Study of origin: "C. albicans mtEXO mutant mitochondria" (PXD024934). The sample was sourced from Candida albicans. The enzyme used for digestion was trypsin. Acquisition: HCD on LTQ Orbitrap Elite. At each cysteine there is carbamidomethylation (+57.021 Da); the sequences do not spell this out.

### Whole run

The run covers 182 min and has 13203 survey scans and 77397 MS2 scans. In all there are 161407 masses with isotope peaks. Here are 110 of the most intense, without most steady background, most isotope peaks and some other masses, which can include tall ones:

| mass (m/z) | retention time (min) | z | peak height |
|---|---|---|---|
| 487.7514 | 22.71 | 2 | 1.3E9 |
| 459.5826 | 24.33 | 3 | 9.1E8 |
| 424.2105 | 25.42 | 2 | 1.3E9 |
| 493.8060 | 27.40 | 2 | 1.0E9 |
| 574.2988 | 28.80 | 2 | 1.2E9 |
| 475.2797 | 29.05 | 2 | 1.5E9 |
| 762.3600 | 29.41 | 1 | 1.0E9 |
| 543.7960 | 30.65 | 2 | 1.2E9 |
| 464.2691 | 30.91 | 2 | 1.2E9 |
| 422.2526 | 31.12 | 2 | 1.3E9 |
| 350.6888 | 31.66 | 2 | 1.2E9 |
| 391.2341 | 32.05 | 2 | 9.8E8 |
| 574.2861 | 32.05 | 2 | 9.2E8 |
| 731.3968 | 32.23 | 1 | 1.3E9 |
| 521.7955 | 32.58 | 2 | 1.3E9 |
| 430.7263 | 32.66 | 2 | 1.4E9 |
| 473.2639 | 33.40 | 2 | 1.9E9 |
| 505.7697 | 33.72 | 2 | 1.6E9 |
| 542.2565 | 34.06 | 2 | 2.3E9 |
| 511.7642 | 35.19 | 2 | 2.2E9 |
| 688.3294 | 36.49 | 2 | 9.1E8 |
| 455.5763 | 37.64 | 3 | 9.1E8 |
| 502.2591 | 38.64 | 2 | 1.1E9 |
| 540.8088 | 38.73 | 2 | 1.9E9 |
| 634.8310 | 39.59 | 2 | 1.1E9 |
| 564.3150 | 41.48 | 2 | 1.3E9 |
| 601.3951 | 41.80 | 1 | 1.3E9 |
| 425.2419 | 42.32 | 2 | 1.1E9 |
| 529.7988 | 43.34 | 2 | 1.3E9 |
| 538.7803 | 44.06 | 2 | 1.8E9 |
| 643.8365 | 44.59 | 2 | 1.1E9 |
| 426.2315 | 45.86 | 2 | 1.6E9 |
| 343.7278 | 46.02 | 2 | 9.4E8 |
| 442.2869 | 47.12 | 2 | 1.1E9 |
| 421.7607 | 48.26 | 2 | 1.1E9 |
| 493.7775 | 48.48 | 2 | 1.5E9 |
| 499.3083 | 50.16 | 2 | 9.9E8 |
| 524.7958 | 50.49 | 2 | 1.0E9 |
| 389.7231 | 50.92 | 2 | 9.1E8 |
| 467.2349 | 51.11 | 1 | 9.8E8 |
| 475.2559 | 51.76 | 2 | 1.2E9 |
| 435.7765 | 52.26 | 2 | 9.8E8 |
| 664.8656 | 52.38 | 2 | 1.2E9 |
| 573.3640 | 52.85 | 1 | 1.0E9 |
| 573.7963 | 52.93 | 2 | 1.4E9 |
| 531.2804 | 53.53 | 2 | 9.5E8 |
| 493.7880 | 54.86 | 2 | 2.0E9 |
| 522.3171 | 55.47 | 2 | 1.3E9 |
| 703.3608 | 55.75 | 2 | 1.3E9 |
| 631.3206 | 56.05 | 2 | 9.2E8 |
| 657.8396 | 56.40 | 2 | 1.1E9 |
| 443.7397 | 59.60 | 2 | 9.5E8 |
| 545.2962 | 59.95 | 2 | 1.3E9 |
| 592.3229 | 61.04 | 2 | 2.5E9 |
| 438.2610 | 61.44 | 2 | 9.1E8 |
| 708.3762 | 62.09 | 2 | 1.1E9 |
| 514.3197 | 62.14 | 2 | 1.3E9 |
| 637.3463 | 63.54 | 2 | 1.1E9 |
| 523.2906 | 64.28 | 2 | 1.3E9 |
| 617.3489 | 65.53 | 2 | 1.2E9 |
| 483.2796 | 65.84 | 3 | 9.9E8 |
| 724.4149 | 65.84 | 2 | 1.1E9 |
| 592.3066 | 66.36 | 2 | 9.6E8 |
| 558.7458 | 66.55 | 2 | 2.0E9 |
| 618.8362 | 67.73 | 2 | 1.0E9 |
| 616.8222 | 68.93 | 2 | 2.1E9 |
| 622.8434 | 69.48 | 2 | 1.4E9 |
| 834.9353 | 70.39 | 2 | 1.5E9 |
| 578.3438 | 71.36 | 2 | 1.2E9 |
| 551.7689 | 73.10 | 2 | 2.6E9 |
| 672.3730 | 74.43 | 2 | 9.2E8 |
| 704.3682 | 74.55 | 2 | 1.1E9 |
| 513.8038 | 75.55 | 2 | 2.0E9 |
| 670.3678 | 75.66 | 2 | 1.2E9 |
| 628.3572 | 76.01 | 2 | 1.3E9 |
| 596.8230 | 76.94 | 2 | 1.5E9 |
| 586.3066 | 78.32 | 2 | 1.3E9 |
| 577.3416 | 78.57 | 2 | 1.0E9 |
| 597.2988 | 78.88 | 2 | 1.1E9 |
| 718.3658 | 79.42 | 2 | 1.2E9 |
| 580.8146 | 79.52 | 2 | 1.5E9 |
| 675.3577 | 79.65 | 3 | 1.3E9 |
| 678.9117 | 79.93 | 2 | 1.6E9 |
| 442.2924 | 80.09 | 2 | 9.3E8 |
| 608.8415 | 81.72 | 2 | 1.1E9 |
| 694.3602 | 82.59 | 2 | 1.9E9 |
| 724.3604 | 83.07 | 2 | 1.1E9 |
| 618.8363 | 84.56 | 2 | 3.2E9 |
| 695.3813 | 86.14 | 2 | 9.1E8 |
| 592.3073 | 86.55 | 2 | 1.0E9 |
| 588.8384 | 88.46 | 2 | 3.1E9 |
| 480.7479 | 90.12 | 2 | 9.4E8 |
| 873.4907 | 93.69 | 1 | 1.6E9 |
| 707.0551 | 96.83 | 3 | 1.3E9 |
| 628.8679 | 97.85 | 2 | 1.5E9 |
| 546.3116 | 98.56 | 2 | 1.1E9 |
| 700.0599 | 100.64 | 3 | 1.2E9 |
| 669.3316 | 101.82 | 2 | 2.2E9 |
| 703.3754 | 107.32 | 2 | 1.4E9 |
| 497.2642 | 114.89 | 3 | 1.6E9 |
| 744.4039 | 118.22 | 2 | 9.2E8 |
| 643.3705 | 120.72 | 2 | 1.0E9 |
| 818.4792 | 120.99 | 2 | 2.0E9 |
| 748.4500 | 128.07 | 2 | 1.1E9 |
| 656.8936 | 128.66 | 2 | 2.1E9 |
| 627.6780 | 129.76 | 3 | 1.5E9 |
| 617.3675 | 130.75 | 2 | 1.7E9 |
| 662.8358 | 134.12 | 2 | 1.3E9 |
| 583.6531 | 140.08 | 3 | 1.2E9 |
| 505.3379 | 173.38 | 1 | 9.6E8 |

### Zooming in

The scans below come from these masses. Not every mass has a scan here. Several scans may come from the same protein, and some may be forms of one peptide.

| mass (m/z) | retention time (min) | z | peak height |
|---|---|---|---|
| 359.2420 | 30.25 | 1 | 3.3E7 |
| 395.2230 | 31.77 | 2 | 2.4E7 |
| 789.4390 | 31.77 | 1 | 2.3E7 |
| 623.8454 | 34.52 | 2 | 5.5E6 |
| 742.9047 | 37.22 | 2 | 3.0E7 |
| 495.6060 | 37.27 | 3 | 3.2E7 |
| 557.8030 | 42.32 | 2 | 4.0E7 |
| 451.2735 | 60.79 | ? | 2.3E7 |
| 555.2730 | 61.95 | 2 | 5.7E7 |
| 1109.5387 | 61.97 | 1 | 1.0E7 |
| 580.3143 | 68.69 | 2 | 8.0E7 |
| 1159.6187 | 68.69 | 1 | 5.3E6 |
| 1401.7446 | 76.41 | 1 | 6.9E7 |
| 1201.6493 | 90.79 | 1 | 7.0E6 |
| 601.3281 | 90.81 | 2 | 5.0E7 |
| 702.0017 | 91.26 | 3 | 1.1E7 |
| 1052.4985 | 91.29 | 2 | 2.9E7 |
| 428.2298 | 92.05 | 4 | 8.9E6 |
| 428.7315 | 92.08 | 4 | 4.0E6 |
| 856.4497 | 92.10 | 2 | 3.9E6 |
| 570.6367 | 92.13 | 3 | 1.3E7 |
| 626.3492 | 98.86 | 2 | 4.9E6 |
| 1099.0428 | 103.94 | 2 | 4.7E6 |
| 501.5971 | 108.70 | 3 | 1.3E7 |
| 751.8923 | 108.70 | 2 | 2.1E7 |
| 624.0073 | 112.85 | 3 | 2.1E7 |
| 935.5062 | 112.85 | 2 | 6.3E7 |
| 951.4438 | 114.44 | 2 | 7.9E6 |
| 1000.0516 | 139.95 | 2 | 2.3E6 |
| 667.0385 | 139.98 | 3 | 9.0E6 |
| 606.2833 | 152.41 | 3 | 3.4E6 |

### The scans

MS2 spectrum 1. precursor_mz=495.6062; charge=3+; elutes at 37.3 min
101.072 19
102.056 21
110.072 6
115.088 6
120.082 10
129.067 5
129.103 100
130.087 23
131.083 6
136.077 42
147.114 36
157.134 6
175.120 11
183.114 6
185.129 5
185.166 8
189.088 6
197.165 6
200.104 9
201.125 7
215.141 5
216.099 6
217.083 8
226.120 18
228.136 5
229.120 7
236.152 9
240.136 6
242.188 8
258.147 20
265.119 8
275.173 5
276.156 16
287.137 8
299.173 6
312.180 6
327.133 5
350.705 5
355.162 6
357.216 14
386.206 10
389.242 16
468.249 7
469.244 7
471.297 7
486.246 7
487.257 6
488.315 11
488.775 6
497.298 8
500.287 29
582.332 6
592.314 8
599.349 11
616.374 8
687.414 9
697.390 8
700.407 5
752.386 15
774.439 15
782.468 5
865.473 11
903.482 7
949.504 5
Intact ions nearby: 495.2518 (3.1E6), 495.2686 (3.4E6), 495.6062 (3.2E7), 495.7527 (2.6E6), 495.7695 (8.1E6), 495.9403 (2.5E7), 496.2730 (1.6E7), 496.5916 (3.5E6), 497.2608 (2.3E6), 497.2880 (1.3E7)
Peptide call: LKDPQESAQVIEK 99%
From: Indigoidine synthase A like family protein (FOB64_001649, A0A8H6C0K8)
Interpreted peaks:
| m/z | ion |
|---|---|
| 101.072 | imm(Q) |
| 102.056 | imm(E) |
| 129.103 | y1-H2O |
| 130.087 | y1-NH3 |
| 147.114 | y1 |
| 242.188 | b2 |
| 258.147 | y2-H2O |
| 276.156 | y2 |
| 287.137 | internal-SAQ |
| 299.173 | internal-AQV |
| 355.162 | internal-PQE |
| 357.216 | b3 |
| 386.206 | internal-SAQV |
| 389.242 | y3 |
| 469.244 | internal-KDPQ |
| 488.315 | y4 |
| 582.332 | b5 |
| 599.349 | y5-NH3 |
| 616.374 | y5 |
| 687.414 | y6 |
| 774.439 | y7 |
| 903.482 | y8 |

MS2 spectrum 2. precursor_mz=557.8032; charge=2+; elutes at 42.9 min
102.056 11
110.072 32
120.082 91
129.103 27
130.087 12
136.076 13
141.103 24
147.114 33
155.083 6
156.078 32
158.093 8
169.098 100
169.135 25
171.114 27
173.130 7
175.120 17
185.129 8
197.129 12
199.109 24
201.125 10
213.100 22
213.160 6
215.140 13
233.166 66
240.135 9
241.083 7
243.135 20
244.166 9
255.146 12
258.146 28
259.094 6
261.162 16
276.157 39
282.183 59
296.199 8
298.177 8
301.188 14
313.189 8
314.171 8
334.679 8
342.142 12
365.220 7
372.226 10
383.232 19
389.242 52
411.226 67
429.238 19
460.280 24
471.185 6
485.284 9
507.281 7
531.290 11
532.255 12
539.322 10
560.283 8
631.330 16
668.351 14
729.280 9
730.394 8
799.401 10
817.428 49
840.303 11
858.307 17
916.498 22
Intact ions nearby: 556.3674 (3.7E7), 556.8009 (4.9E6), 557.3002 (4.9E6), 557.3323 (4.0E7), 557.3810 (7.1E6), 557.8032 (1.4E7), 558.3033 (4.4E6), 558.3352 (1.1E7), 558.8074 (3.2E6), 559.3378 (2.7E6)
Peptide call: TPVSVVCAGPK 99%
From: Indigoidine synthase A like family protein (FOB64_001649, A0A8H6C0K8)
Interpreted peaks:
| m/z | ion |
|---|---|
| 129.103 | y1-H2O |
| 130.087 | y1-NH3 |
| 147.114 | y1 |
| 171.114 | a2 |
| 199.109 | b2 |
| 244.166 | y2 |
| 298.177 | b3 |
| 301.188 | y3 |
| 372.226 | y4 |
| 507.281 | y10++ |
| 532.255 | y5 |
| 631.330 | y6 |
| 730.394 | y7 |
| 817.428 | y8 |
| 916.498 | y9 |

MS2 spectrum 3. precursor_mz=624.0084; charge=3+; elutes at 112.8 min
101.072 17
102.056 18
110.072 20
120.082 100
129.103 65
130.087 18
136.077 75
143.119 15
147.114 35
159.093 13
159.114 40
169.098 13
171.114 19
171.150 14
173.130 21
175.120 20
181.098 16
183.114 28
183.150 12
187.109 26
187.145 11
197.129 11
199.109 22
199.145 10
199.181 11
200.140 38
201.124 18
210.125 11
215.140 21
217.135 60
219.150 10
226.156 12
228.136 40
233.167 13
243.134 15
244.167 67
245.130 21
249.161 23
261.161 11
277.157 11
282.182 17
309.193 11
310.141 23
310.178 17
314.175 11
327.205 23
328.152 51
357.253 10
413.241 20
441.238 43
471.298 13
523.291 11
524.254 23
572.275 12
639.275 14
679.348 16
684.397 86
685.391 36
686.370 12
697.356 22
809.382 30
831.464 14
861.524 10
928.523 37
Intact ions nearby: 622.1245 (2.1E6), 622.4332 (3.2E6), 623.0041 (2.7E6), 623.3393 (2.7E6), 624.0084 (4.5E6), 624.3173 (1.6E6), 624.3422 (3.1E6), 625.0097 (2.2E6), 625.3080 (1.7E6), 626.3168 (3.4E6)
Peptide call: QVVVDSSLNPFPTEIPK 99%
From: a variant or close relative of Indigoidine synthase A like family protein (FOB64_001649, A0A8H6C0K8)
Interpreted peaks:
| m/z | ion |
|---|---|
| 101.072 | a1 |
| 102.056 | imm(E) |
| 120.082 | imm(F) |
| 129.103 | y1-H2O |
| 130.087 | y1-NH3 |
| 147.114 | y1 |
| 200.140 | a2 |
| 210.125 | b2-H2O |
| 226.156 | y2-H2O |
| 228.136 | b2 |
| 244.167 | y2 |
| 309.193 | b3-H2O |
| 310.141 | internal-PTE-H2O |
| 310.178 | b3-NH3 |
| 314.175 | internal-VVD |
| 327.205 | b3 |
| 328.152 | internal-PTE |
| 357.253 | y3 |
| 413.241 | internal-VVVD |
| 441.238 | internal-PTEI |
| 523.291 | b5-H2O |
| 572.275 | internal-PFPTE |
| 684.397 | y6 |
| 697.356 | b7-H2O |
| 831.464 | y7 |
| 928.523 | y8 |

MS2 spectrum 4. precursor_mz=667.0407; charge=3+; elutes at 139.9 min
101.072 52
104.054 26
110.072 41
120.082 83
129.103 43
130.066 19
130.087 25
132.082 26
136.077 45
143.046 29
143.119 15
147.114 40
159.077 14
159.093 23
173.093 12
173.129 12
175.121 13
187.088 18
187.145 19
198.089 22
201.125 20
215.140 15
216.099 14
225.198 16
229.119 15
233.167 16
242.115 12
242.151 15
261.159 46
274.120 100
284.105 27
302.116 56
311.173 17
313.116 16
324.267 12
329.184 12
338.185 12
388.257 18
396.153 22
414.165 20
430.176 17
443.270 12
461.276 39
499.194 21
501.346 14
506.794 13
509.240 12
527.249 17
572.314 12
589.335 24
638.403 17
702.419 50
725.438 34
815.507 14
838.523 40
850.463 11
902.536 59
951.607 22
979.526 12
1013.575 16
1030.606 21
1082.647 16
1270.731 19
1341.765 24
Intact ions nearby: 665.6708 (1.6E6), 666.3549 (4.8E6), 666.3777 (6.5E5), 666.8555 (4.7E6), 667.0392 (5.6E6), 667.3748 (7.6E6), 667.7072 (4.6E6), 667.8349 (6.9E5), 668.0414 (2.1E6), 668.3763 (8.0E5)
Peptide call: LN[Deamidated]GGTTIASTMILSHLAGIK 98%
From: Indigoidine synthase A like family protein (FOB64_001649, A0A8H6C0K8)
Interpreted peaks:
| m/z | ion |
|---|---|
| 104.054 | imm(M) |
| 110.072 | imm(H) |
| 129.103 | y1-H2O |
| 130.087 | y1-NH3 |
| 147.114 | y1 |
| 198.089 | internal-GGT-H2O |
| 201.125 | a2 |
| 216.099 | internal-GGT |
| 229.119 | b2 |
| 242.151 | internal-LAG |
| 338.185 | internal-LSH |
| 388.257 | y4 |
| 501.346 | y5 |
| 527.249 | b6-H2O |
| 638.403 | y6 |
| 725.438 | y7 |
| 838.523 | y8 |
| 951.607 | y9 |
| 1082.647 | y10 |
| 1270.731 | y12 |
| 1341.765 | y13 |

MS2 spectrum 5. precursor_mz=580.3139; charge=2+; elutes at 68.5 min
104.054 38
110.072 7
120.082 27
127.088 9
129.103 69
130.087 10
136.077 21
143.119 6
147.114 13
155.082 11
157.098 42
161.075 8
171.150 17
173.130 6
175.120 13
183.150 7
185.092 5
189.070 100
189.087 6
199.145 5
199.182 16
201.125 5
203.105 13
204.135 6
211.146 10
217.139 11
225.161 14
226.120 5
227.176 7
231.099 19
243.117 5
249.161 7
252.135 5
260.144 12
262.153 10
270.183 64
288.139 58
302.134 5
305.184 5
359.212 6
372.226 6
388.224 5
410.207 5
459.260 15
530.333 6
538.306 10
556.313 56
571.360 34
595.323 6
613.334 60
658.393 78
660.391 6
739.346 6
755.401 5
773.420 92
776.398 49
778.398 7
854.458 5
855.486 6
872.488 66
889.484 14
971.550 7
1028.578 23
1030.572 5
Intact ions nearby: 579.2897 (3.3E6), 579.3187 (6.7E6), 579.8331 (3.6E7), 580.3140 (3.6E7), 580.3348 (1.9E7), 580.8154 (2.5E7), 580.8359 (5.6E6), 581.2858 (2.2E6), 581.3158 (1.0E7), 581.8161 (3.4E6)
Peptide call: MGVVDSPLVSR 99%
From: Indigoidine synthase A like family protein (FOB64_001649, A0A8H6C0K8)
Interpreted peaks:
| m/z | ion |
|---|---|
| 104.054 | imm(M) |
| 129.103 | internal-GV-CO |
| 157.098 | internal-GV |
| 161.075 | a2 |
| 171.150 | internal-VV-CO |
| 175.120 | y1 |
| 183.150 | internal-PL-CO |
| 185.092 | internal-SP |
| 189.070 | b2 |
| 199.145 | internal-VV |
| 211.146 | internal-PL |
| 260.144 | a3 |
| 262.153 | y2 |
| 288.139 | b3 |
| 302.134 | internal-VDS |
| 571.360 | y5 |
| 658.393 | y6 |
| 773.420 | y7 |
| 872.488 | y8 |
| 971.550 | y9 |
| 1028.578 | y10 |

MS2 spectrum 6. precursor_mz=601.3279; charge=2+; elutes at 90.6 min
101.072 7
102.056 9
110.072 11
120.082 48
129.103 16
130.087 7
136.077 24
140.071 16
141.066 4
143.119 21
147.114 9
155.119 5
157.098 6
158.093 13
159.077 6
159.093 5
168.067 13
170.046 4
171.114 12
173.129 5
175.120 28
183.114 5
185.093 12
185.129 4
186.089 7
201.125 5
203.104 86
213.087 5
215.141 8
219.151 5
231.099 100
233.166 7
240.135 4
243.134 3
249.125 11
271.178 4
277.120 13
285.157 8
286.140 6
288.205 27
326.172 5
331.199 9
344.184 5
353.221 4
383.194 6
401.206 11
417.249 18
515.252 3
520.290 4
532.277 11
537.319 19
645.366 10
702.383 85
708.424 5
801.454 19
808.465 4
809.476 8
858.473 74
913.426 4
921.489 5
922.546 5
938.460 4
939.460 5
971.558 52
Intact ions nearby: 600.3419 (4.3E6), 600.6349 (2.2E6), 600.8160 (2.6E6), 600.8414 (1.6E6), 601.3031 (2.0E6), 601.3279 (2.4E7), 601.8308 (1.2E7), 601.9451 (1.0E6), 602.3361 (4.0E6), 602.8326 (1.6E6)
Peptide call: TELGVGLDELR 99%
From: Indigoidine synthase A like family protein (FOB64_001649, A0A8H6C0K8)
Interpreted peaks:
| m/z | ion |
|---|---|
| 102.056 | imm(E) |
| 129.103 | internal-GV-CO |
| 143.119 | internal-LG-CO |
| 157.098 | internal-GV |
| 158.093 | y1-NH3 |
| 171.114 | internal-LG |
| 175.120 | y1 |
| 203.104 | a2 |
| 213.087 | b2-H2O |
| 215.141 | internal-EL-CO |
| 231.099 | b2 |
| 243.134 | internal-EL |
| 271.178 | y2-NH3 |
| 286.140 | internal-GLD |
| 288.205 | y2 |
| 326.172 | b3-H2O |
| 344.184 | b3 |
| 383.194 | b4-H2O |
| 401.206 | b4 |
| 417.249 | y3 |
| 515.252 | y4-NH3 |
| 532.277 | y4 |
| 645.366 | y5 |
| 702.383 | y6 |
| 801.454 | y7 |
| 858.473 | y8 |
| 971.558 | y9 |

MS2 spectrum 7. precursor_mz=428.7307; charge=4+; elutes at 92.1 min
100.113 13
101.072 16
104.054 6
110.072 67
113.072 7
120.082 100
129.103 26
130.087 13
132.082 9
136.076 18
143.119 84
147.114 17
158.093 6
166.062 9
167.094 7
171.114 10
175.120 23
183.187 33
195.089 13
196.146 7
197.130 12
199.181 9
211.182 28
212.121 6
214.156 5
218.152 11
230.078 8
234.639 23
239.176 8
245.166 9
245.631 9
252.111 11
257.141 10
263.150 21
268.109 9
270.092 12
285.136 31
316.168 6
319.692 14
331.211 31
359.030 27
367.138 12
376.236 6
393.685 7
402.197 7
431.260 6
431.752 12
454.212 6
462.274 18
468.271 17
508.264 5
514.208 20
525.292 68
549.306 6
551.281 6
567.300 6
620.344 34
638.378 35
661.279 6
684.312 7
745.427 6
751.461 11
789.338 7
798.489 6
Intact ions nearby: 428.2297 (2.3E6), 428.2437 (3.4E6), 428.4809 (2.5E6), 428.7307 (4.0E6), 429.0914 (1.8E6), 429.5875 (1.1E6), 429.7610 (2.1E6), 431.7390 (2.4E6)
Peptide call: GLFHNDFQLLGHGVR isolated at M+2 99%
From: Indigoidine synthase A like family protein (FOB64_001649, A0A8H6C0K8)
Interpreted peaks:
| m/z | ion |
|---|---|
| 101.072 | imm(Q) |
| 110.072 | imm(H) |
| 120.082 | imm(F) |
| 143.119 | a2 |
| 158.093 | y1-NH3 |
| 167.094 | internal-GH-CO |
| 171.114 | b2 |
| 175.120 | y1 |
| 195.089 | internal-GH |
| 230.078 | internal-ND |
| 234.639 | y4++ |
| 252.111 | internal-HN |
| 257.141 | internal-FH-CO |
| 263.150 | y5++ |
| 285.136 | internal-FH |
| 319.692 | y6++ |
| 331.211 | y3 |
| 367.138 | internal-HND |
| 376.236 | y7++ |
| 431.752 | y8-NH3++ |
| 468.271 | y4 |
| 508.264 | y5-NH3 |
| 514.208 | internal-FHND |
| 525.292 | y5 |
| 551.281 | b5-H2O |
| 638.378 | y6 |
| 684.312 | b6 |
| 751.461 | y7 |

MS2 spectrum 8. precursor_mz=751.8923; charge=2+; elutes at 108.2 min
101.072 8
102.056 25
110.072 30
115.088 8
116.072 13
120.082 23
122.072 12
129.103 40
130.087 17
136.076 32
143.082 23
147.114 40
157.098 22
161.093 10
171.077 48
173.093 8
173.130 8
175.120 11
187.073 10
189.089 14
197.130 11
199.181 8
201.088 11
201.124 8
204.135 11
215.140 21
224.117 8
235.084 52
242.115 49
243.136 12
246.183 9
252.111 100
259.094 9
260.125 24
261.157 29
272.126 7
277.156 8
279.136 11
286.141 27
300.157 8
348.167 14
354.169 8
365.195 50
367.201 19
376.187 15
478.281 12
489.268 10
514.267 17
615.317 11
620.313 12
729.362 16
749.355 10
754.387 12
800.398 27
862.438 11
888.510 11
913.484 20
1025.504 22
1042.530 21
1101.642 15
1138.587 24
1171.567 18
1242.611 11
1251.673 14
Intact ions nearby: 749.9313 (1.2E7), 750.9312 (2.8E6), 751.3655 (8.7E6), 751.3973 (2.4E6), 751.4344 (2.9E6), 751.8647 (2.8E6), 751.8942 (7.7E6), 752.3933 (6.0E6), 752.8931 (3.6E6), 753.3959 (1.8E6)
Peptide call: NHLLYLEMLDGGK 99%
From: Indigoidine synthase A like family protein (FOB64_001649, A0A8H6C0K8)
Interpreted peaks:
| m/z | ion |
|---|---|
| 102.056 | imm(E) |
| 110.072 | imm(H) |
| 129.103 | y1-H2O |
| 130.087 | y1-NH3 |
| 136.076 | imm(Y) |
| 147.114 | y1 |
| 204.135 | y2 |
| 215.140 | internal-LE-CO |
| 224.117 | a2 |
| 235.084 | b2-NH3 |
| 243.136 | internal-LE |
| 252.111 | b2 |
| 261.157 | y3 |
| 277.156 | internal-LY |
| 286.141 | internal-LDG |
| 348.167 | b3-NH3 |
| 365.195 | b3 |
| 376.187 | y4 |
| 478.281 | b4 |
| 489.268 | y5 |
| 620.313 | y6 |
| 749.355 | y7 |
| 862.438 | y8 |
| 1025.504 | y9 |
| 1138.587 | y10 |
| 1251.673 | y11 |
Likely also present: STAAEELANTFGYK [z=2] - b2 189.089, b3 260.125, y3 367.201, y4 514.267, y5 615.317, y6 729.362, y7 800.398, y8 913.484, y9 1042.530, y10 1171.567, y11 1242.611

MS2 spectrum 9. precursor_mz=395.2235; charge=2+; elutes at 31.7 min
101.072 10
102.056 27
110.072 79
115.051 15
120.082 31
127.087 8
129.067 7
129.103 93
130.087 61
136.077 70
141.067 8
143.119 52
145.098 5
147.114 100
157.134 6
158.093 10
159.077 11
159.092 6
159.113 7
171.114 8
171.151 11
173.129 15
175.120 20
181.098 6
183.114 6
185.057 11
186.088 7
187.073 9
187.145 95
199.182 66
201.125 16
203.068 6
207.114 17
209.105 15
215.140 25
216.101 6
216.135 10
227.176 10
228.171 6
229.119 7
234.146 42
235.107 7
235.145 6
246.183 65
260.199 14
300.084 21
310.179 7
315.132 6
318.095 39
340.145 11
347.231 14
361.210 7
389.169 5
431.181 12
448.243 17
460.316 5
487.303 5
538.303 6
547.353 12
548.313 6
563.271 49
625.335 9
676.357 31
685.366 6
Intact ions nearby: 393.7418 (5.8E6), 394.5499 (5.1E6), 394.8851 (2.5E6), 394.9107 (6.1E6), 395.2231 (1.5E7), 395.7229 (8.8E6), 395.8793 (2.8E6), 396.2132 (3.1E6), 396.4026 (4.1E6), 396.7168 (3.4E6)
Peptide call: LLDSDVK 95%
From: Indigoidine synthase A like family protein (FOB64_001649, A0A8H6C0K8)
Interpreted peaks:
| m/z | ion |
|---|---|
| 129.103 | y1-H2O |
| 130.087 | y1-NH3 |
| 147.114 | y1 |
| 199.182 | a2 |
| 227.176 | b2 |
| 228.171 | y2-H2O |
| 246.183 | y2 |
| 300.084 | internal-DSD-H2O |
| 318.095 | internal-DSD |
| 361.210 | y3 |
| 431.181 | internal-LDSD |
| 448.243 | y4 |
| 563.271 | y5 |
| 676.357 | y6 |

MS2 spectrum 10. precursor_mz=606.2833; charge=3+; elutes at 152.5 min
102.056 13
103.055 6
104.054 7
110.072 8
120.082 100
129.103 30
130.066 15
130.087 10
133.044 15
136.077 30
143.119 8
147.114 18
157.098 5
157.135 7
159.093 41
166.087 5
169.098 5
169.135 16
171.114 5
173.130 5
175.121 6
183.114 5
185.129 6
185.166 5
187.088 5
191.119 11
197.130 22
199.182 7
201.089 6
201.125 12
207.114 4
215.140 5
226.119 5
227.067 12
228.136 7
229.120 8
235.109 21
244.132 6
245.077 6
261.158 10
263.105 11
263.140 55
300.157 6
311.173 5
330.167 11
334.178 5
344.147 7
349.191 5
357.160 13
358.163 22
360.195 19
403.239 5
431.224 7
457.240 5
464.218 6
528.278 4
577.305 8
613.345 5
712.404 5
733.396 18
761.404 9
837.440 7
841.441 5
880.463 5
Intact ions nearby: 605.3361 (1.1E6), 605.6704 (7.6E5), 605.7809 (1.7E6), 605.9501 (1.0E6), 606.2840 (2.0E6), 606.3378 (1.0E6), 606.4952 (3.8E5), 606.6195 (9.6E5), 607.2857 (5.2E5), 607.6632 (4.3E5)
Peptide call: DKFDDEWFGVLDAMK isolated at M+1 95%
From: Indigoidine synthase A like family protein (FOB64_001649, A0A8H6C0K8)
Interpreted peaks:
| m/z | ion |
|---|---|
| 102.056 | imm(E) |
| 104.054 | imm(M) |
| 120.082 | imm(F) |
| 129.103 | y1-H2O |
| 130.087 | y1-NH3 |
| 147.114 | y1 |
| 159.093 | imm(W) |
| 226.119 | b2-H2O |
| 244.132 | b2 |
| 300.157 | internal-LDA |
| 349.191 | y3 |
| 464.218 | y4 |
| 577.305 | y5 |
| 733.396 | y7 |
| 880.463 | y8 |

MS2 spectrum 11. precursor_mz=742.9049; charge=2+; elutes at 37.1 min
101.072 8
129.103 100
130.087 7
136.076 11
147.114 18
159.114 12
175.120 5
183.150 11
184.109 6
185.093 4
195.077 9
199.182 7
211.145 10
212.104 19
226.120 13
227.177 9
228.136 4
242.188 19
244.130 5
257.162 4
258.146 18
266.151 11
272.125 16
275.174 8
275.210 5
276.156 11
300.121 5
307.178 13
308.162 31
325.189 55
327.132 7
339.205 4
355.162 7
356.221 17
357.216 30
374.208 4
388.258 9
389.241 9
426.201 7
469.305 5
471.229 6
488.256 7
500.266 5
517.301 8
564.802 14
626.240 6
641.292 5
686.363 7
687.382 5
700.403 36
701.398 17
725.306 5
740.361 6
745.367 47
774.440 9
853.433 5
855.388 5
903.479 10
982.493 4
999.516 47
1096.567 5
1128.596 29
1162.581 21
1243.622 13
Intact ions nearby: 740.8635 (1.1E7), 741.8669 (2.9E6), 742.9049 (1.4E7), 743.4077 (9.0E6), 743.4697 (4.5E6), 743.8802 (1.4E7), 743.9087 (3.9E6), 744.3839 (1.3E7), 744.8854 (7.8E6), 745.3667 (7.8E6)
The same neutral mass as scan 1, at another charge and at about the same time. Recurring here: that scan's b2, b3, y1, y2, y3, y7 and y8.
Peptide call: LKDPQESAQVIEK 98%
From: Indigoidine synthase A like family protein (FOB64_001649, A0A8H6C0K8)
Interpreted peaks:
| m/z | ion |
|---|---|
| 101.072 | imm(Q) |
| 129.103 | y1-H2O |
| 130.087 | y1-NH3 |
| 147.114 | y1 |
| 242.188 | b2 |
| 258.146 | y2-H2O |
| 276.156 | y2 |
| 339.205 | b3-H2O |
| 355.162 | internal-PQE |
| 357.216 | b3 |
| 389.241 | y3 |
| 564.802 | y10++ |
| 641.292 | internal-PQESAQ |
| 686.363 | y12++ |
| 774.440 | y7 |
| 903.479 | y8 |
| 1096.567 | b10 |
| 1128.596 | y10 |
| 1243.622 | y11 |
Likely also present: NPIYPSDPNDVKK [z=2] - b2 212.104, y2 275.210, b3 325.189, b4 488.256, y6 700.403, y9 999.516, y10 1162.581

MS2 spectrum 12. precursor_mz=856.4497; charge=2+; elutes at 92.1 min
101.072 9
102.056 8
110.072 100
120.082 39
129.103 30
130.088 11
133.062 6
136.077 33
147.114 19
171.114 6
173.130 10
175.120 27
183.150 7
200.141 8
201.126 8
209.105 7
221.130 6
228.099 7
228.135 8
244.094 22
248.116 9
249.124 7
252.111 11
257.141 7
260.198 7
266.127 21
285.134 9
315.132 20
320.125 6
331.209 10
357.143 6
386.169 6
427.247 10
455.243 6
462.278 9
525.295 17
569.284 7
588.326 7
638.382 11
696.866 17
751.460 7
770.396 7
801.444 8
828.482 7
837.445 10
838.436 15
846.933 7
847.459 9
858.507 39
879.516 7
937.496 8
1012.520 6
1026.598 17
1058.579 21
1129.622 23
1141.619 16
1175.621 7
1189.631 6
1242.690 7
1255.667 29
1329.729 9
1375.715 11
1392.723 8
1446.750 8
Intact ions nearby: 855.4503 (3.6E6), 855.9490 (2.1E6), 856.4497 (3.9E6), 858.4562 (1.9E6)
Peptide call: GLFHNDFQLLGHGVR isolated at M+2 99%
From: Indigoidine synthase A like family protein (FOB64_001649, A0A8H6C0K8)
Interpreted peaks:
| m/z | ion |
|---|---|
| 101.072 | imm(Q) |
| 110.072 | imm(H) |
| 120.082 | imm(F) |
| 171.114 | b2 |
| 175.120 | y1 |
| 252.111 | internal-GHG |
| 331.209 | y3 |
| 427.247 | a4 |
| 455.243 | b4 |
| 525.295 | y5 |
| 569.284 | b5 |
| 638.382 | y6 |
| 696.866 | y12++ |
| 751.460 | y7 |
| 770.396 | y13++ |
| 846.933 | precursor-NH3++ |
| 879.516 | y8 |
| 1026.598 | y9 |
| 1141.619 | y10 |
| 1255.667 | y11 |
| 1375.715 | y12-NH3 |
| 1392.723 | y12 |

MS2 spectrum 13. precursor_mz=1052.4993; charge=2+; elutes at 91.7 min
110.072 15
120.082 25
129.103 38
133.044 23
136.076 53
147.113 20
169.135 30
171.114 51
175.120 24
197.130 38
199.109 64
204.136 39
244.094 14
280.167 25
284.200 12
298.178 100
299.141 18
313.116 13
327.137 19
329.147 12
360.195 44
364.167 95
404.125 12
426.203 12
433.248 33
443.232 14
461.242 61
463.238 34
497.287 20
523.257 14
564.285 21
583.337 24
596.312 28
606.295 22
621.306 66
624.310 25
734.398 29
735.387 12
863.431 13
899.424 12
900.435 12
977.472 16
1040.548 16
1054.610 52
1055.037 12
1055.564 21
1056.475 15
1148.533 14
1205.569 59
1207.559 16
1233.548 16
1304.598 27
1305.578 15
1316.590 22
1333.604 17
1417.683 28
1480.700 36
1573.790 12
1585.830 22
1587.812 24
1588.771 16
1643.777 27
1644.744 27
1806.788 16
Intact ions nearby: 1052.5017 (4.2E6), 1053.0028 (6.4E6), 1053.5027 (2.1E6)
Peptide call: TPVYYFQGGNNELGTVCGK 99%
From: Large ribosomal subunit protein eL30 (RPL30, A0A1D8PM75)
Interpreted peaks:
| m/z | ion |
|---|---|
| 120.082 | imm(F) |
| 129.103 | y1-H2O |
| 133.044 | imm(C(cam)) |
| 136.076 | imm(Y) |
| 147.113 | y1 |
| 169.135 | internal-PV-CO |
| 171.114 | a2 |
| 197.130 | internal-PV |
| 199.109 | b2 |
| 204.136 | y2 |
| 244.094 | internal-NE |
| 280.167 | b3-H2O |
| 298.178 | b3 |
| 299.141 | internal-YY-CO |
| 327.137 | internal-YY |
| 360.195 | internal-PVY |
| 364.167 | y3 |
| 426.203 | internal-VYY |
| 433.248 | a4 |
| 443.232 | b4-H2O |
| 461.242 | b4 |
| 463.238 | y4 |
| 523.257 | internal-PVYY |
| 564.285 | y5 |
| 596.312 | a5 |
| 606.295 | b5-H2O |
| 621.306 | y6 |
| 624.310 | b5 |
| 734.398 | y7 |
| 863.431 | y8 |
| 899.424 | b7 |
| 900.435 | b7 iso1 |
| 977.472 | y9 |
| 1148.533 | y11 |
| 1205.569 | y12 |
| 1316.590 | y13-NH3 |
| 1333.604 | y13 |
| 1480.700 | y14 |
| 1643.777 | y15 |
| 1806.788 | y16 |

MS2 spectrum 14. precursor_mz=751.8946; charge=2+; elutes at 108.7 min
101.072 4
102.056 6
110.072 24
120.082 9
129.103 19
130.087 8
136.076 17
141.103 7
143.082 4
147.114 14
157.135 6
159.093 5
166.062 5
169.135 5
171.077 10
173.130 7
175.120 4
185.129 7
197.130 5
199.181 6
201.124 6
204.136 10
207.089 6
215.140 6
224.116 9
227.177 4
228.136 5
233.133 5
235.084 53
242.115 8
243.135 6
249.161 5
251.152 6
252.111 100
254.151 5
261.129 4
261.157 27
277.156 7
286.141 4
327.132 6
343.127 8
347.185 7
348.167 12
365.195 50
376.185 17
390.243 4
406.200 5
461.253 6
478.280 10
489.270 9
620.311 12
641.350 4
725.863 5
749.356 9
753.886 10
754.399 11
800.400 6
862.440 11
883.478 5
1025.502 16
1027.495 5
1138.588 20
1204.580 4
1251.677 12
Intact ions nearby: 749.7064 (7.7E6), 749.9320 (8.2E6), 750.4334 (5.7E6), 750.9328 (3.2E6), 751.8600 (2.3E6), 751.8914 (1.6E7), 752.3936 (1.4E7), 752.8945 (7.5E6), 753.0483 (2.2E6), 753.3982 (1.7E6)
The same precursor as scan 8. The peaks in common include scan 8's y4, y5, y6, y7, y8, y9, y10 and y11.
Peptide call: NHLLYLEMLDGGK 99%
From: Indigoidine synthase A like family protein (FOB64_001649, A0A8H6C0K8)
Interpreted peaks:
| m/z | ion |
|---|---|
| 102.056 | imm(E) |
| 110.072 | imm(H) |
| 129.103 | y1-H2O |
| 130.087 | y1-NH3 |
| 136.076 | imm(Y) |
| 147.114 | y1 |
| 199.181 | internal-LL-CO |
| 204.136 | y2 |
| 215.140 | internal-LE-CO |
| 224.116 | a2 |
| 227.177 | internal-LL |
| 235.084 | b2-NH3 |
| 243.135 | internal-LE |
| 249.161 | internal-LY-CO |
| 251.152 | internal-HL |
| 252.111 | b2 |
| 261.157 | y3 |
| 277.156 | internal-LY |
| 286.141 | internal-LDG |
| 347.185 | b3-H2O |
| 348.167 | b3-NH3 |
| 365.195 | b3 |
| 376.185 | y4 |
| 390.243 | internal-LLY |
| 406.200 | internal-YLE |
| 461.253 | b4-NH3 |
| 478.280 | b4 |
| 489.270 | y5 |
| 620.311 | y6 |
| 641.350 | b5 |
| 749.356 | y7 |
| 862.440 | y8 |
| 883.478 | b7 |
| 1025.502 | y9 |
| 1138.588 | y10 |
| 1251.677 | y11 |

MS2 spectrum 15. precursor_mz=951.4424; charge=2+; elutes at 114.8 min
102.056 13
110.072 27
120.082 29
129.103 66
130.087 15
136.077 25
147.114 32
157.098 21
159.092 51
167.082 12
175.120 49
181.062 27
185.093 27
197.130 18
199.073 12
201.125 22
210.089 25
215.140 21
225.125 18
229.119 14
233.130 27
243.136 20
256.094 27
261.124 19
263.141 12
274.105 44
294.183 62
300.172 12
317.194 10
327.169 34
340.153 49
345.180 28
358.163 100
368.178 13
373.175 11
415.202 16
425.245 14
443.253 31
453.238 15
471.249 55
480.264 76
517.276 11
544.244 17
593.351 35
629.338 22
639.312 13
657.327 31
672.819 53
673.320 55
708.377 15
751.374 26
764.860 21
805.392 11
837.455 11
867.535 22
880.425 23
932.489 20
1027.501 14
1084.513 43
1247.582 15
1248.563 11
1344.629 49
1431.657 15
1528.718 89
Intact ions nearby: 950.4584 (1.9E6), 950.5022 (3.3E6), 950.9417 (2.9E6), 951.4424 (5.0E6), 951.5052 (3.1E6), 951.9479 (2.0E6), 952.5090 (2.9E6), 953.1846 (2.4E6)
Peptide call: ESGVPSPYGFESFAEAAR isolated at M+1 99%
From: Indigoidine synthase A like family protein (FOB64_001649, A0A8H6C0K8)
Interpreted peaks:
| m/z | ion |
|---|---|
| 102.056 | a1 |
| 120.082 | imm(F) |
| 136.077 | imm(Y) |
| 175.120 | y1 |
| 199.073 | b2-H2O |
| 256.094 | b3-H2O |
| 274.105 | b3 |
| 300.172 | y3-NH3 |
| 317.194 | y3 |
| 345.180 | a4 |
| 373.175 | b4 |
| 517.276 | y5 |
| 672.819 | y12++ |
| 673.320 | y12++ iso1 |
| 751.374 | y7 |
| 764.860 | y14++ |
| 805.392 | y15-H2O++ |
| 880.425 | y8 |
| 1027.501 | y9 |
| 1084.513 | y10 |
| 1247.582 | y11 |
| 1344.629 | y12 |
| 1431.657 | y13 |
| 1528.718 | y14 |

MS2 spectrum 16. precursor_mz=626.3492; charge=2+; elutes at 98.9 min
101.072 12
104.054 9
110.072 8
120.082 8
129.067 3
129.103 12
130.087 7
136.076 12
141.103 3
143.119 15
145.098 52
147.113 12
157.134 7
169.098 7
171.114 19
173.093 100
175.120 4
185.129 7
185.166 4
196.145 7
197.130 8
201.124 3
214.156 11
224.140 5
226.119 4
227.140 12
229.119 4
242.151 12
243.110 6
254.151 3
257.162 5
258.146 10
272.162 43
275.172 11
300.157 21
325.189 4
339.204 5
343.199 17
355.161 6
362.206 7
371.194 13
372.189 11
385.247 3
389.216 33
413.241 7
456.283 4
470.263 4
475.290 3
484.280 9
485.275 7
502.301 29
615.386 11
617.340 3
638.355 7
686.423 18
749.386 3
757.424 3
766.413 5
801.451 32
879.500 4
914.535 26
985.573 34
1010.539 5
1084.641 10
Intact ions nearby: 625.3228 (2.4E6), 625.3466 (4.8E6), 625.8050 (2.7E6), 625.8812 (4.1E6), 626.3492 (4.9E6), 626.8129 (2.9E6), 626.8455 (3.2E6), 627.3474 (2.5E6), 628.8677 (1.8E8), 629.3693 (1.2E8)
Peptide call: QLMLQYLSGAK 90%
From: Indigoidine synthase A like family protein (FOB64_001649, A0A8H6C0K8)
Interpreted peaks:
| m/z | ion |
|---|---|
| 101.072 | a1 |
| 104.054 | imm(M) |
| 129.103 | y1-H2O |
| 130.087 | y1-NH3 |
| 136.076 | imm(Y) |
| 147.113 | y1 |
| 201.124 | y2-NH3 |
| 214.156 | a2 |
| 224.140 | b2-H2O |
| 242.151 | b2 |
| 257.162 | y3-H2O |
| 258.146 | y3-NH3 |
| 275.172 | y3 |
| 362.206 | y4 |
| 475.290 | y5 |
| 617.340 | precursor-H2O++ |
| 638.355 | y6 |
| 749.386 | y7-NH3 |
| 766.413 | y7 |
| 879.500 | y8 |
| 1010.539 | y9 |

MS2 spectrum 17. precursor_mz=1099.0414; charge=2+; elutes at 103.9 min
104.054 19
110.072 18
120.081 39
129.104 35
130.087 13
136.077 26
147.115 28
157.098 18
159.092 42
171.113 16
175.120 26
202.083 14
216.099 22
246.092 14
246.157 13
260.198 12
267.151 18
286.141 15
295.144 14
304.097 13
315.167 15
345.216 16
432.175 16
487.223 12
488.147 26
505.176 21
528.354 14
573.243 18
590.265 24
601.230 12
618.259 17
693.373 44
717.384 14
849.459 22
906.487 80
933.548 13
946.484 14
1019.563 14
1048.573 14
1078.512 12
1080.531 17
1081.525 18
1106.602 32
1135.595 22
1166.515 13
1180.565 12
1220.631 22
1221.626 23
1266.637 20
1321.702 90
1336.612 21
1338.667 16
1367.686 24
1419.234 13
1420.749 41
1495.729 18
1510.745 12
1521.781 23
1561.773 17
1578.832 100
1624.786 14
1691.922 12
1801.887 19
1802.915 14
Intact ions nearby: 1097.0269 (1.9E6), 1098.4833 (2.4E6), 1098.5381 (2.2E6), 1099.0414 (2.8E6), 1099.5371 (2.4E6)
Peptide call: MGDSNIGTVTNSIGGVGYNIAR isolated at M+1 99%
From: Indigoidine synthase A like family protein (FOB64_001649, A0A8H6C0K8)
Interpreted peaks:
| m/z | ion |
|---|---|
| 104.054 | imm(M) |
| 129.104 | internal-GV-CO |
| 136.077 | imm(Y) |
| 157.098 | internal-GV |
| 171.113 | internal-IG |
| 175.120 | y1 |
| 202.083 | internal-SN |
| 216.099 | internal-TN |
| 246.157 | y2 |
| 304.097 | b3 |
| 315.167 | internal-SNI |
| 488.147 | b5-NH3 |
| 505.176 | b5 |
| 590.265 | a6 |
| 601.230 | b6-NH3 |
| 618.259 | b6 |
| 693.373 | y6 |
| 849.459 | y8 |
| 906.487 | y9 |
| 1019.563 | y10 |
| 1106.602 | y11 |
| 1220.631 | y12 |
| 1221.626 | y12 iso1 |
| 1321.702 | y13 |
| 1420.749 | y14 |
| 1521.781 | y15 |
| 1561.773 | y16-NH3 |
| 1578.832 | y16 |
| 1691.922 | y17 |

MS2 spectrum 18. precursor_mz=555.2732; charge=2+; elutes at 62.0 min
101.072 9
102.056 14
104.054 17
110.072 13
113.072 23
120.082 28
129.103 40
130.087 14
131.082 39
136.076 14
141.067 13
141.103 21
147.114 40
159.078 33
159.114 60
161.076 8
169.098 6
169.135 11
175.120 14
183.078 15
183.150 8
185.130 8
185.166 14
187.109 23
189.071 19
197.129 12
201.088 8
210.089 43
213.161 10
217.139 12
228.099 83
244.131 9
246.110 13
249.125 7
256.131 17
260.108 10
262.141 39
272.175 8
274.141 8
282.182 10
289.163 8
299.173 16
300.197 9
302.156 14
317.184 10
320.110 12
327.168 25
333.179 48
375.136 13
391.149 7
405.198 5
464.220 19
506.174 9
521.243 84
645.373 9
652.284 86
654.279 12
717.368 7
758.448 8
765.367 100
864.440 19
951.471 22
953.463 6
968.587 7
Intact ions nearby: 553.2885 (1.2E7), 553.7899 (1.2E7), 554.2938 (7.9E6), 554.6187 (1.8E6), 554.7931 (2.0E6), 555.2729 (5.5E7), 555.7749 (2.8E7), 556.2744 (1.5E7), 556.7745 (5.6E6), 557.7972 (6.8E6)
Peptide call: ASSVLMGMADK 99%
From: Indigoidine synthase A like family protein (FOB64_001649, A0A8H6C0K8)
Interpreted peaks:
| m/z | ion |
|---|---|
| 104.054 | imm(M) |
| 129.103 | y1-H2O |
| 130.087 | y1-NH3 |
| 131.082 | a2 |
| 141.067 | b2-H2O |
| 147.114 | y1 |
| 159.078 | b2 |
| 159.114 | internal-SV-CO |
| 161.076 | internal-MG-CO |
| 169.098 | internal-SV-H2O |
| 185.166 | internal-VL-CO |
| 187.109 | internal-SV |
| 189.071 | internal-MG |
| 213.161 | internal-VL |
| 228.099 | b3-H2O |
| 244.131 | y2-H2O |
| 246.110 | b3 |
| 256.131 | internal-SSV-H2O |
| 260.108 | internal-GMA |
| 262.141 | y2 |
| 274.141 | internal-SSV |
| 302.156 | internal-LMG |
| 320.110 | internal-MGM |
| 327.168 | b4-H2O |
| 333.179 | y3 |
| 375.136 | internal-GMAD |
| 391.149 | internal-MGMA |
| 464.220 | y4 |
| 521.243 | y5 |
| 652.284 | y6 |
| 765.367 | y7 |
| 864.440 | y8 |
| 951.471 | y9 |

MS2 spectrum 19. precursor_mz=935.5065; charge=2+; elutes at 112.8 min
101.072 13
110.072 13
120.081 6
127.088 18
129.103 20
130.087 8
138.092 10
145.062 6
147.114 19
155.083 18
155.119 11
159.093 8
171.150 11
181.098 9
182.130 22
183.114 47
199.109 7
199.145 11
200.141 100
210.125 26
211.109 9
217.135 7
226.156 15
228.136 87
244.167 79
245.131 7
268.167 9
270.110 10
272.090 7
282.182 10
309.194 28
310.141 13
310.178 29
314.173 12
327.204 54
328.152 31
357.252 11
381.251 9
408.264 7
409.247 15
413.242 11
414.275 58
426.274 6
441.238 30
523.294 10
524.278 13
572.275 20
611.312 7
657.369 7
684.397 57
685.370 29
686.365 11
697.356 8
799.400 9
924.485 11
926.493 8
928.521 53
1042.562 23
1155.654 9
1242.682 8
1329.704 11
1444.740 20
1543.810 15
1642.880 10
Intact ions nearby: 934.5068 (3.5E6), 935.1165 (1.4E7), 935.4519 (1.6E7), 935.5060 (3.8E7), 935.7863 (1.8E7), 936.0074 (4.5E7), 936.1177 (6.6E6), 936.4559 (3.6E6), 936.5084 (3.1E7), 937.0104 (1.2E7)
The same neutral mass as scan 3, in a different charge state and at about the same time. The peaks in common include scan 3's b2, b3, y1, y2, y3, y6 and y8.
Peptide call: QVVVDSSLNPFPTEIPK 99%
From: a variant or close relative of Indigoidine synthase A like family protein (FOB64_001649, A0A8H6C0K8)
Interpreted peaks:
| m/z | ion |
|---|---|
| 101.072 | a1 |
| 120.081 | imm(F) |
| 129.103 | y1-H2O |
| 130.087 | y1-NH3 |
| 147.114 | y1 |
| 171.150 | internal-VV-CO |
| 181.098 | internal-PT-H2O |
| 199.109 | internal-PT |
| 199.145 | internal-VV |
| 200.141 | a2 |
| 210.125 | b2-H2O |
| 211.109 | b2-NH3 |
| 217.135 | internal-PF-CO |
| 226.156 | y2-H2O |
| 228.136 | b2 |
| 244.167 | y2 |
| 245.131 | internal-PF |
| 309.194 | b3-H2O |
| 310.141 | internal-PTE-H2O |
| 310.178 | b3-NH3 |
| 314.173 | internal-VVD |
| 327.204 | b3 |
| 328.152 | internal-PTE |
| 357.252 | y3 |
| 408.264 | b4-H2O |
| 409.247 | b4-NH3 |
| 413.242 | internal-VVVD |
| 426.274 | b4 |
| 441.238 | internal-PTEI |
| 523.294 | b5-H2O |
| 524.278 | b5-NH3 |
| 572.275 | internal-PFPTE |
| 611.312 | b6-NH3 |
| 684.397 | y6 |
| 697.356 | b7-H2O |
| 924.485 | b9-H2O |
| 926.493 | precursor-H2O++ |
| 928.521 | y8 |
| 1042.562 | y9 |
| 1155.654 | y10 |
| 1242.682 | y11 |
| 1329.704 | y12 |
| 1444.740 | y13 |
| 1543.810 | y14 |
| 1642.880 | y15 |

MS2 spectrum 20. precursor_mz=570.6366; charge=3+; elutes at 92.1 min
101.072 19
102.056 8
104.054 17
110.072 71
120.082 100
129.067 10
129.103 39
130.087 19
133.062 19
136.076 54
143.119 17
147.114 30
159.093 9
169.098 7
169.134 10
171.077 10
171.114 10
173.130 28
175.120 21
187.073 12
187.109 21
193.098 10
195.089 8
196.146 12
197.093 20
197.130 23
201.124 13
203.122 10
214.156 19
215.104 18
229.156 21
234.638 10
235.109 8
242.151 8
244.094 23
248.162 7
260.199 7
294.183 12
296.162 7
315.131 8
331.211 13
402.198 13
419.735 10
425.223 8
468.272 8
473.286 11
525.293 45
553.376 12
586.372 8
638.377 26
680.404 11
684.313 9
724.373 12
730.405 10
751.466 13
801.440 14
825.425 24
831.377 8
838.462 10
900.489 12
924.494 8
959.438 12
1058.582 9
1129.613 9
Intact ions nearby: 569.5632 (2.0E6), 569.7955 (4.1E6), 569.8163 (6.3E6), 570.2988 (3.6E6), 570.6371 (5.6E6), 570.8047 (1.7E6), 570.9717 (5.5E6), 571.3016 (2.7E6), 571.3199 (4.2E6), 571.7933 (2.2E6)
Peptide call: GLFHNDFQLLGHGVR 99%
From: Indigoidine synthase A like family protein (FOB64_001649, A0A8H6C0K8)
Interpreted peaks:
| m/z | ion |
|---|---|
| 101.072 | imm(Q) |
| 110.072 | imm(H) |
| 120.082 | imm(F) |
| 143.119 | a2 |
| 171.114 | b2 |
| 175.120 | y1 |
| 234.638 | y4++ |
| 331.211 | y3 |
| 468.272 | y4 |
| 525.293 | y5 |
| 638.377 | y6 |
| 684.313 | b6 |
| 751.466 | y7 |
| 831.377 | b7 |
| 959.438 | b8 |

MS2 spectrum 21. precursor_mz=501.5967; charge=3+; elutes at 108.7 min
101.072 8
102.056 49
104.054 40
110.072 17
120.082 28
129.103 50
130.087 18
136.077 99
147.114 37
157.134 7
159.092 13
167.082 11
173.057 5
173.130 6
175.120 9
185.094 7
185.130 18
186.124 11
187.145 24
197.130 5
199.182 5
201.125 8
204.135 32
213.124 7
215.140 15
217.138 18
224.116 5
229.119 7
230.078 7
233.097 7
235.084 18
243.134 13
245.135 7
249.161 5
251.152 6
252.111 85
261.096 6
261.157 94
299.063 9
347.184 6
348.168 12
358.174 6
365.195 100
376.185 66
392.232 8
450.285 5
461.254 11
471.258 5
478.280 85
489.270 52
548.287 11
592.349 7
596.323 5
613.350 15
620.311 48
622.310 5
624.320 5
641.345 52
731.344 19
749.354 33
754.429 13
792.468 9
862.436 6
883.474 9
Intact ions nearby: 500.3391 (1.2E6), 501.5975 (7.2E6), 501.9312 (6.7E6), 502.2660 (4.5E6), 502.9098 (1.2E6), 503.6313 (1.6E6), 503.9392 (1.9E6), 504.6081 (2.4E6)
Same neutral mass as scan 8, at another charge. Shared peaks include that scan's y1, y2, y3, y4, y5, y6, y7 and y8.
Peptide call: NHLLYLEMLDGGK 99%
From: Indigoidine synthase A like family protein (FOB64_001649, A0A8H6C0K8)
Interpreted peaks:
| m/z | ion |
|---|---|
| 102.056 | imm(E) |
| 104.054 | imm(M) |
| 110.072 | imm(H) |
| 129.103 | y1-H2O |
| 130.087 | y1-NH3 |
| 136.077 | imm(Y) |
| 147.114 | y1 |
| 173.057 | internal-DG |
| 186.124 | y2-H2O |
| 201.125 | internal-LD-CO |
| 204.135 | y2 |
| 215.140 | internal-LE-CO |
| 224.116 | a2 |
| 229.119 | internal-LD |
| 230.078 | internal-DGG |
| 235.084 | b2-NH3 |
| 243.134 | internal-LE |
| 245.135 | y5++ |
| 251.152 | internal-HL |
| 252.111 | b2 |
| 261.157 | y3 |
| 347.184 | b3-H2O |
| 348.168 | b3-NH3 |
| 358.174 | y4-H2O |
| 365.195 | b3 |
| 376.185 | y4 |
| 450.285 | a4 |
| 461.254 | b4-NH3 |
| 471.258 | y5-H2O |
| 478.280 | b4 |
| 489.270 | y5 |
| 613.350 | a5 |
| 620.311 | y6 |
| 624.320 | b5-NH3 |
| 641.345 | b5 |
| 731.344 | y7-H2O |
| 749.354 | y7 |
| 754.429 | b6 |
| 862.436 | y8 |
| 883.474 | b7 |

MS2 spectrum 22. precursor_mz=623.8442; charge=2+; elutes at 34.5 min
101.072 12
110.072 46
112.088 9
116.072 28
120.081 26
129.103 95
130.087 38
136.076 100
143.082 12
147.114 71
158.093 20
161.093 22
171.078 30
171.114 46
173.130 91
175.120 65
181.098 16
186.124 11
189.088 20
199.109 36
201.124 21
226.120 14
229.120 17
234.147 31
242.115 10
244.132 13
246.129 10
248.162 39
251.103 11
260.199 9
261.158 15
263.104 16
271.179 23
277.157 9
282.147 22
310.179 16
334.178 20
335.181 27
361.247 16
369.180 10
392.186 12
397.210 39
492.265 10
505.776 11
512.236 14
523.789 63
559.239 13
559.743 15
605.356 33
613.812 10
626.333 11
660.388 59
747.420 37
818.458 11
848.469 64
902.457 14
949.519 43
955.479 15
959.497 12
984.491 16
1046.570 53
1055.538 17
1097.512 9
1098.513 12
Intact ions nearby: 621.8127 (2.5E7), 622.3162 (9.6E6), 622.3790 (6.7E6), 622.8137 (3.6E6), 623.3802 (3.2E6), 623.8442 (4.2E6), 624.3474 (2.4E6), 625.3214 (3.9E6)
Peptide call: SIPTTSPYRPK 95%
From: Indigoidine synthase A like family protein (FOB64_001649, A0A8H6C0K8)
Interpreted peaks:
| m/z | ion |
|---|---|
| 112.088 | imm(R-NH3) |
| 129.103 | y1-H2O |
| 130.087 | y1-NH3 |
| 136.076 | imm(Y) |
| 147.114 | y1 |
| 173.130 | a2 |
| 201.124 | b2 |
| 523.789 | y9++ |
| 660.388 | y5 |
| 747.420 | y6 |
| 848.469 | y7 |
| 949.519 | y8 |
| 1046.570 | y9 |

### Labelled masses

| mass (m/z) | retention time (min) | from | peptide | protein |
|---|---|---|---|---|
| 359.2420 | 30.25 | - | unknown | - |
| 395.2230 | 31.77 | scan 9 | LLDSDVK | Indigoidine synthase A like family protein (A0A8H6C0K8) |
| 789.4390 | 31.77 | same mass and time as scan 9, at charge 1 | LLDSDVK | Indigoidine synthase A like family protein (A0A8H6C0K8) |
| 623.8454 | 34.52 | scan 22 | SIPTTSPYRPK | Indigoidine synthase A like family protein (A0A8H6C0K8) |
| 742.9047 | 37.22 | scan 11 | LKDPQESAQVIEK | Indigoidine synthase A like family protein (A0A8H6C0K8) |
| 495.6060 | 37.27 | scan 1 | LKDPQESAQVIEK | Indigoidine synthase A like family protein (A0A8H6C0K8) |
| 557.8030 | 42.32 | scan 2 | TPVSVVCAGPK | Indigoidine synthase A like family protein (A0A8H6C0K8) |
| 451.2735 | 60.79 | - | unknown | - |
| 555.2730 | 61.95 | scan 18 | ASSVLMGMADK | Indigoidine synthase A like family protein (A0A8H6C0K8) |
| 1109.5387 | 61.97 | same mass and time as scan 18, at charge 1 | ASSVLMGMADK | Indigoidine synthase A like family protein (A0A8H6C0K8) |
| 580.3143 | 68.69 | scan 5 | MGVVDSPLVSR | Indigoidine synthase A like family protein (A0A8H6C0K8) |
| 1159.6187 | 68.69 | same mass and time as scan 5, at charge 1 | MGVVDSPLVSR | Indigoidine synthase A like family protein (A0A8H6C0K8) |
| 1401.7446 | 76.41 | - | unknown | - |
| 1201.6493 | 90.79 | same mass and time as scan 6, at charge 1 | TELGVGLDELR | Indigoidine synthase A like family protein (A0A8H6C0K8) |
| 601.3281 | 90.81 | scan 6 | TELGVGLDELR | Indigoidine synthase A like family protein (A0A8H6C0K8) |
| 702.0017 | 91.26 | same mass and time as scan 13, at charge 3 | TPVYYFQGGNNELGTVCGK | RPL30 |
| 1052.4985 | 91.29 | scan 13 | TPVYYFQGGNNELGTVCGK | RPL30 |
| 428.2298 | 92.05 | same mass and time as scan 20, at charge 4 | GLFHNDFQLLGHGVR | Indigoidine synthase A like family protein (A0A8H6C0K8) |
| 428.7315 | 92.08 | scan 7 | GLFHNDFQLLGHGVR isolated at M+2 | Indigoidine synthase A like family protein (A0A8H6C0K8) |
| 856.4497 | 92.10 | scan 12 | GLFHNDFQLLGHGVR isolated at M+2 | Indigoidine synthase A like family protein (A0A8H6C0K8) |
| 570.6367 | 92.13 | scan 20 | GLFHNDFQLLGHGVR | Indigoidine synthase A like family protein (A0A8H6C0K8) |
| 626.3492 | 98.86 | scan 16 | QLMLQYLSGAK | Indigoidine synthase A like family protein (A0A8H6C0K8) |
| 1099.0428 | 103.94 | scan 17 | MGDSNIGTVTNSIGGVGYNIAR isolated at M+1 | Indigoidine synthase A like family protein (A0A8H6C0K8) |
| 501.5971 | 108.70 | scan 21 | NHLLYLEMLDGGK | Indigoidine synthase A like family protein (A0A8H6C0K8) |
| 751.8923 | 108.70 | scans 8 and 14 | NHLLYLEMLDGGK | Indigoidine synthase A like family protein (A0A8H6C0K8) |
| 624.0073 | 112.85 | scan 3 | QVVVDSSLNPFPTEIPK | a variant or close relative of Indigoidine synthase A like family protein (A0A8H6C0K8) |
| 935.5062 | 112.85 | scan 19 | QVVVDSSLNPFPTEIPK | a variant or close relative of Indigoidine synthase A like family protein (A0A8H6C0K8) |
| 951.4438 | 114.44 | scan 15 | ESGVPSPYGFESFAEAAR isolated at M+1 | Indigoidine synthase A like family protein (A0A8H6C0K8) |
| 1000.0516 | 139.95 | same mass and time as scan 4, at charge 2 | LN[Deamidated]GGTTIASTMILSHLAGIK | Indigoidine synthase A like family protein (A0A8H6C0K8) |
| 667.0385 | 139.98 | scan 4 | LN[Deamidated]GGTTIASTMILSHLAGIK | Indigoidine synthase A like family protein (A0A8H6C0K8) |
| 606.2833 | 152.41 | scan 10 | DKFDDEWFGVLDAMK isolated at M+1 | Indigoidine synthase A like family protein (A0A8H6C0K8) |

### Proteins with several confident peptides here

- Scans 1, 2, 3, 4, 5, 6, 7, 8, 9, 10, 11, 12, 14, 15, 16, 17, 18, 19, 20, 21 and 22: 15 peptides of Indigoidine synthase A like family protein (FOB64_001649, A0A8H6C0K8) or of its close relatives.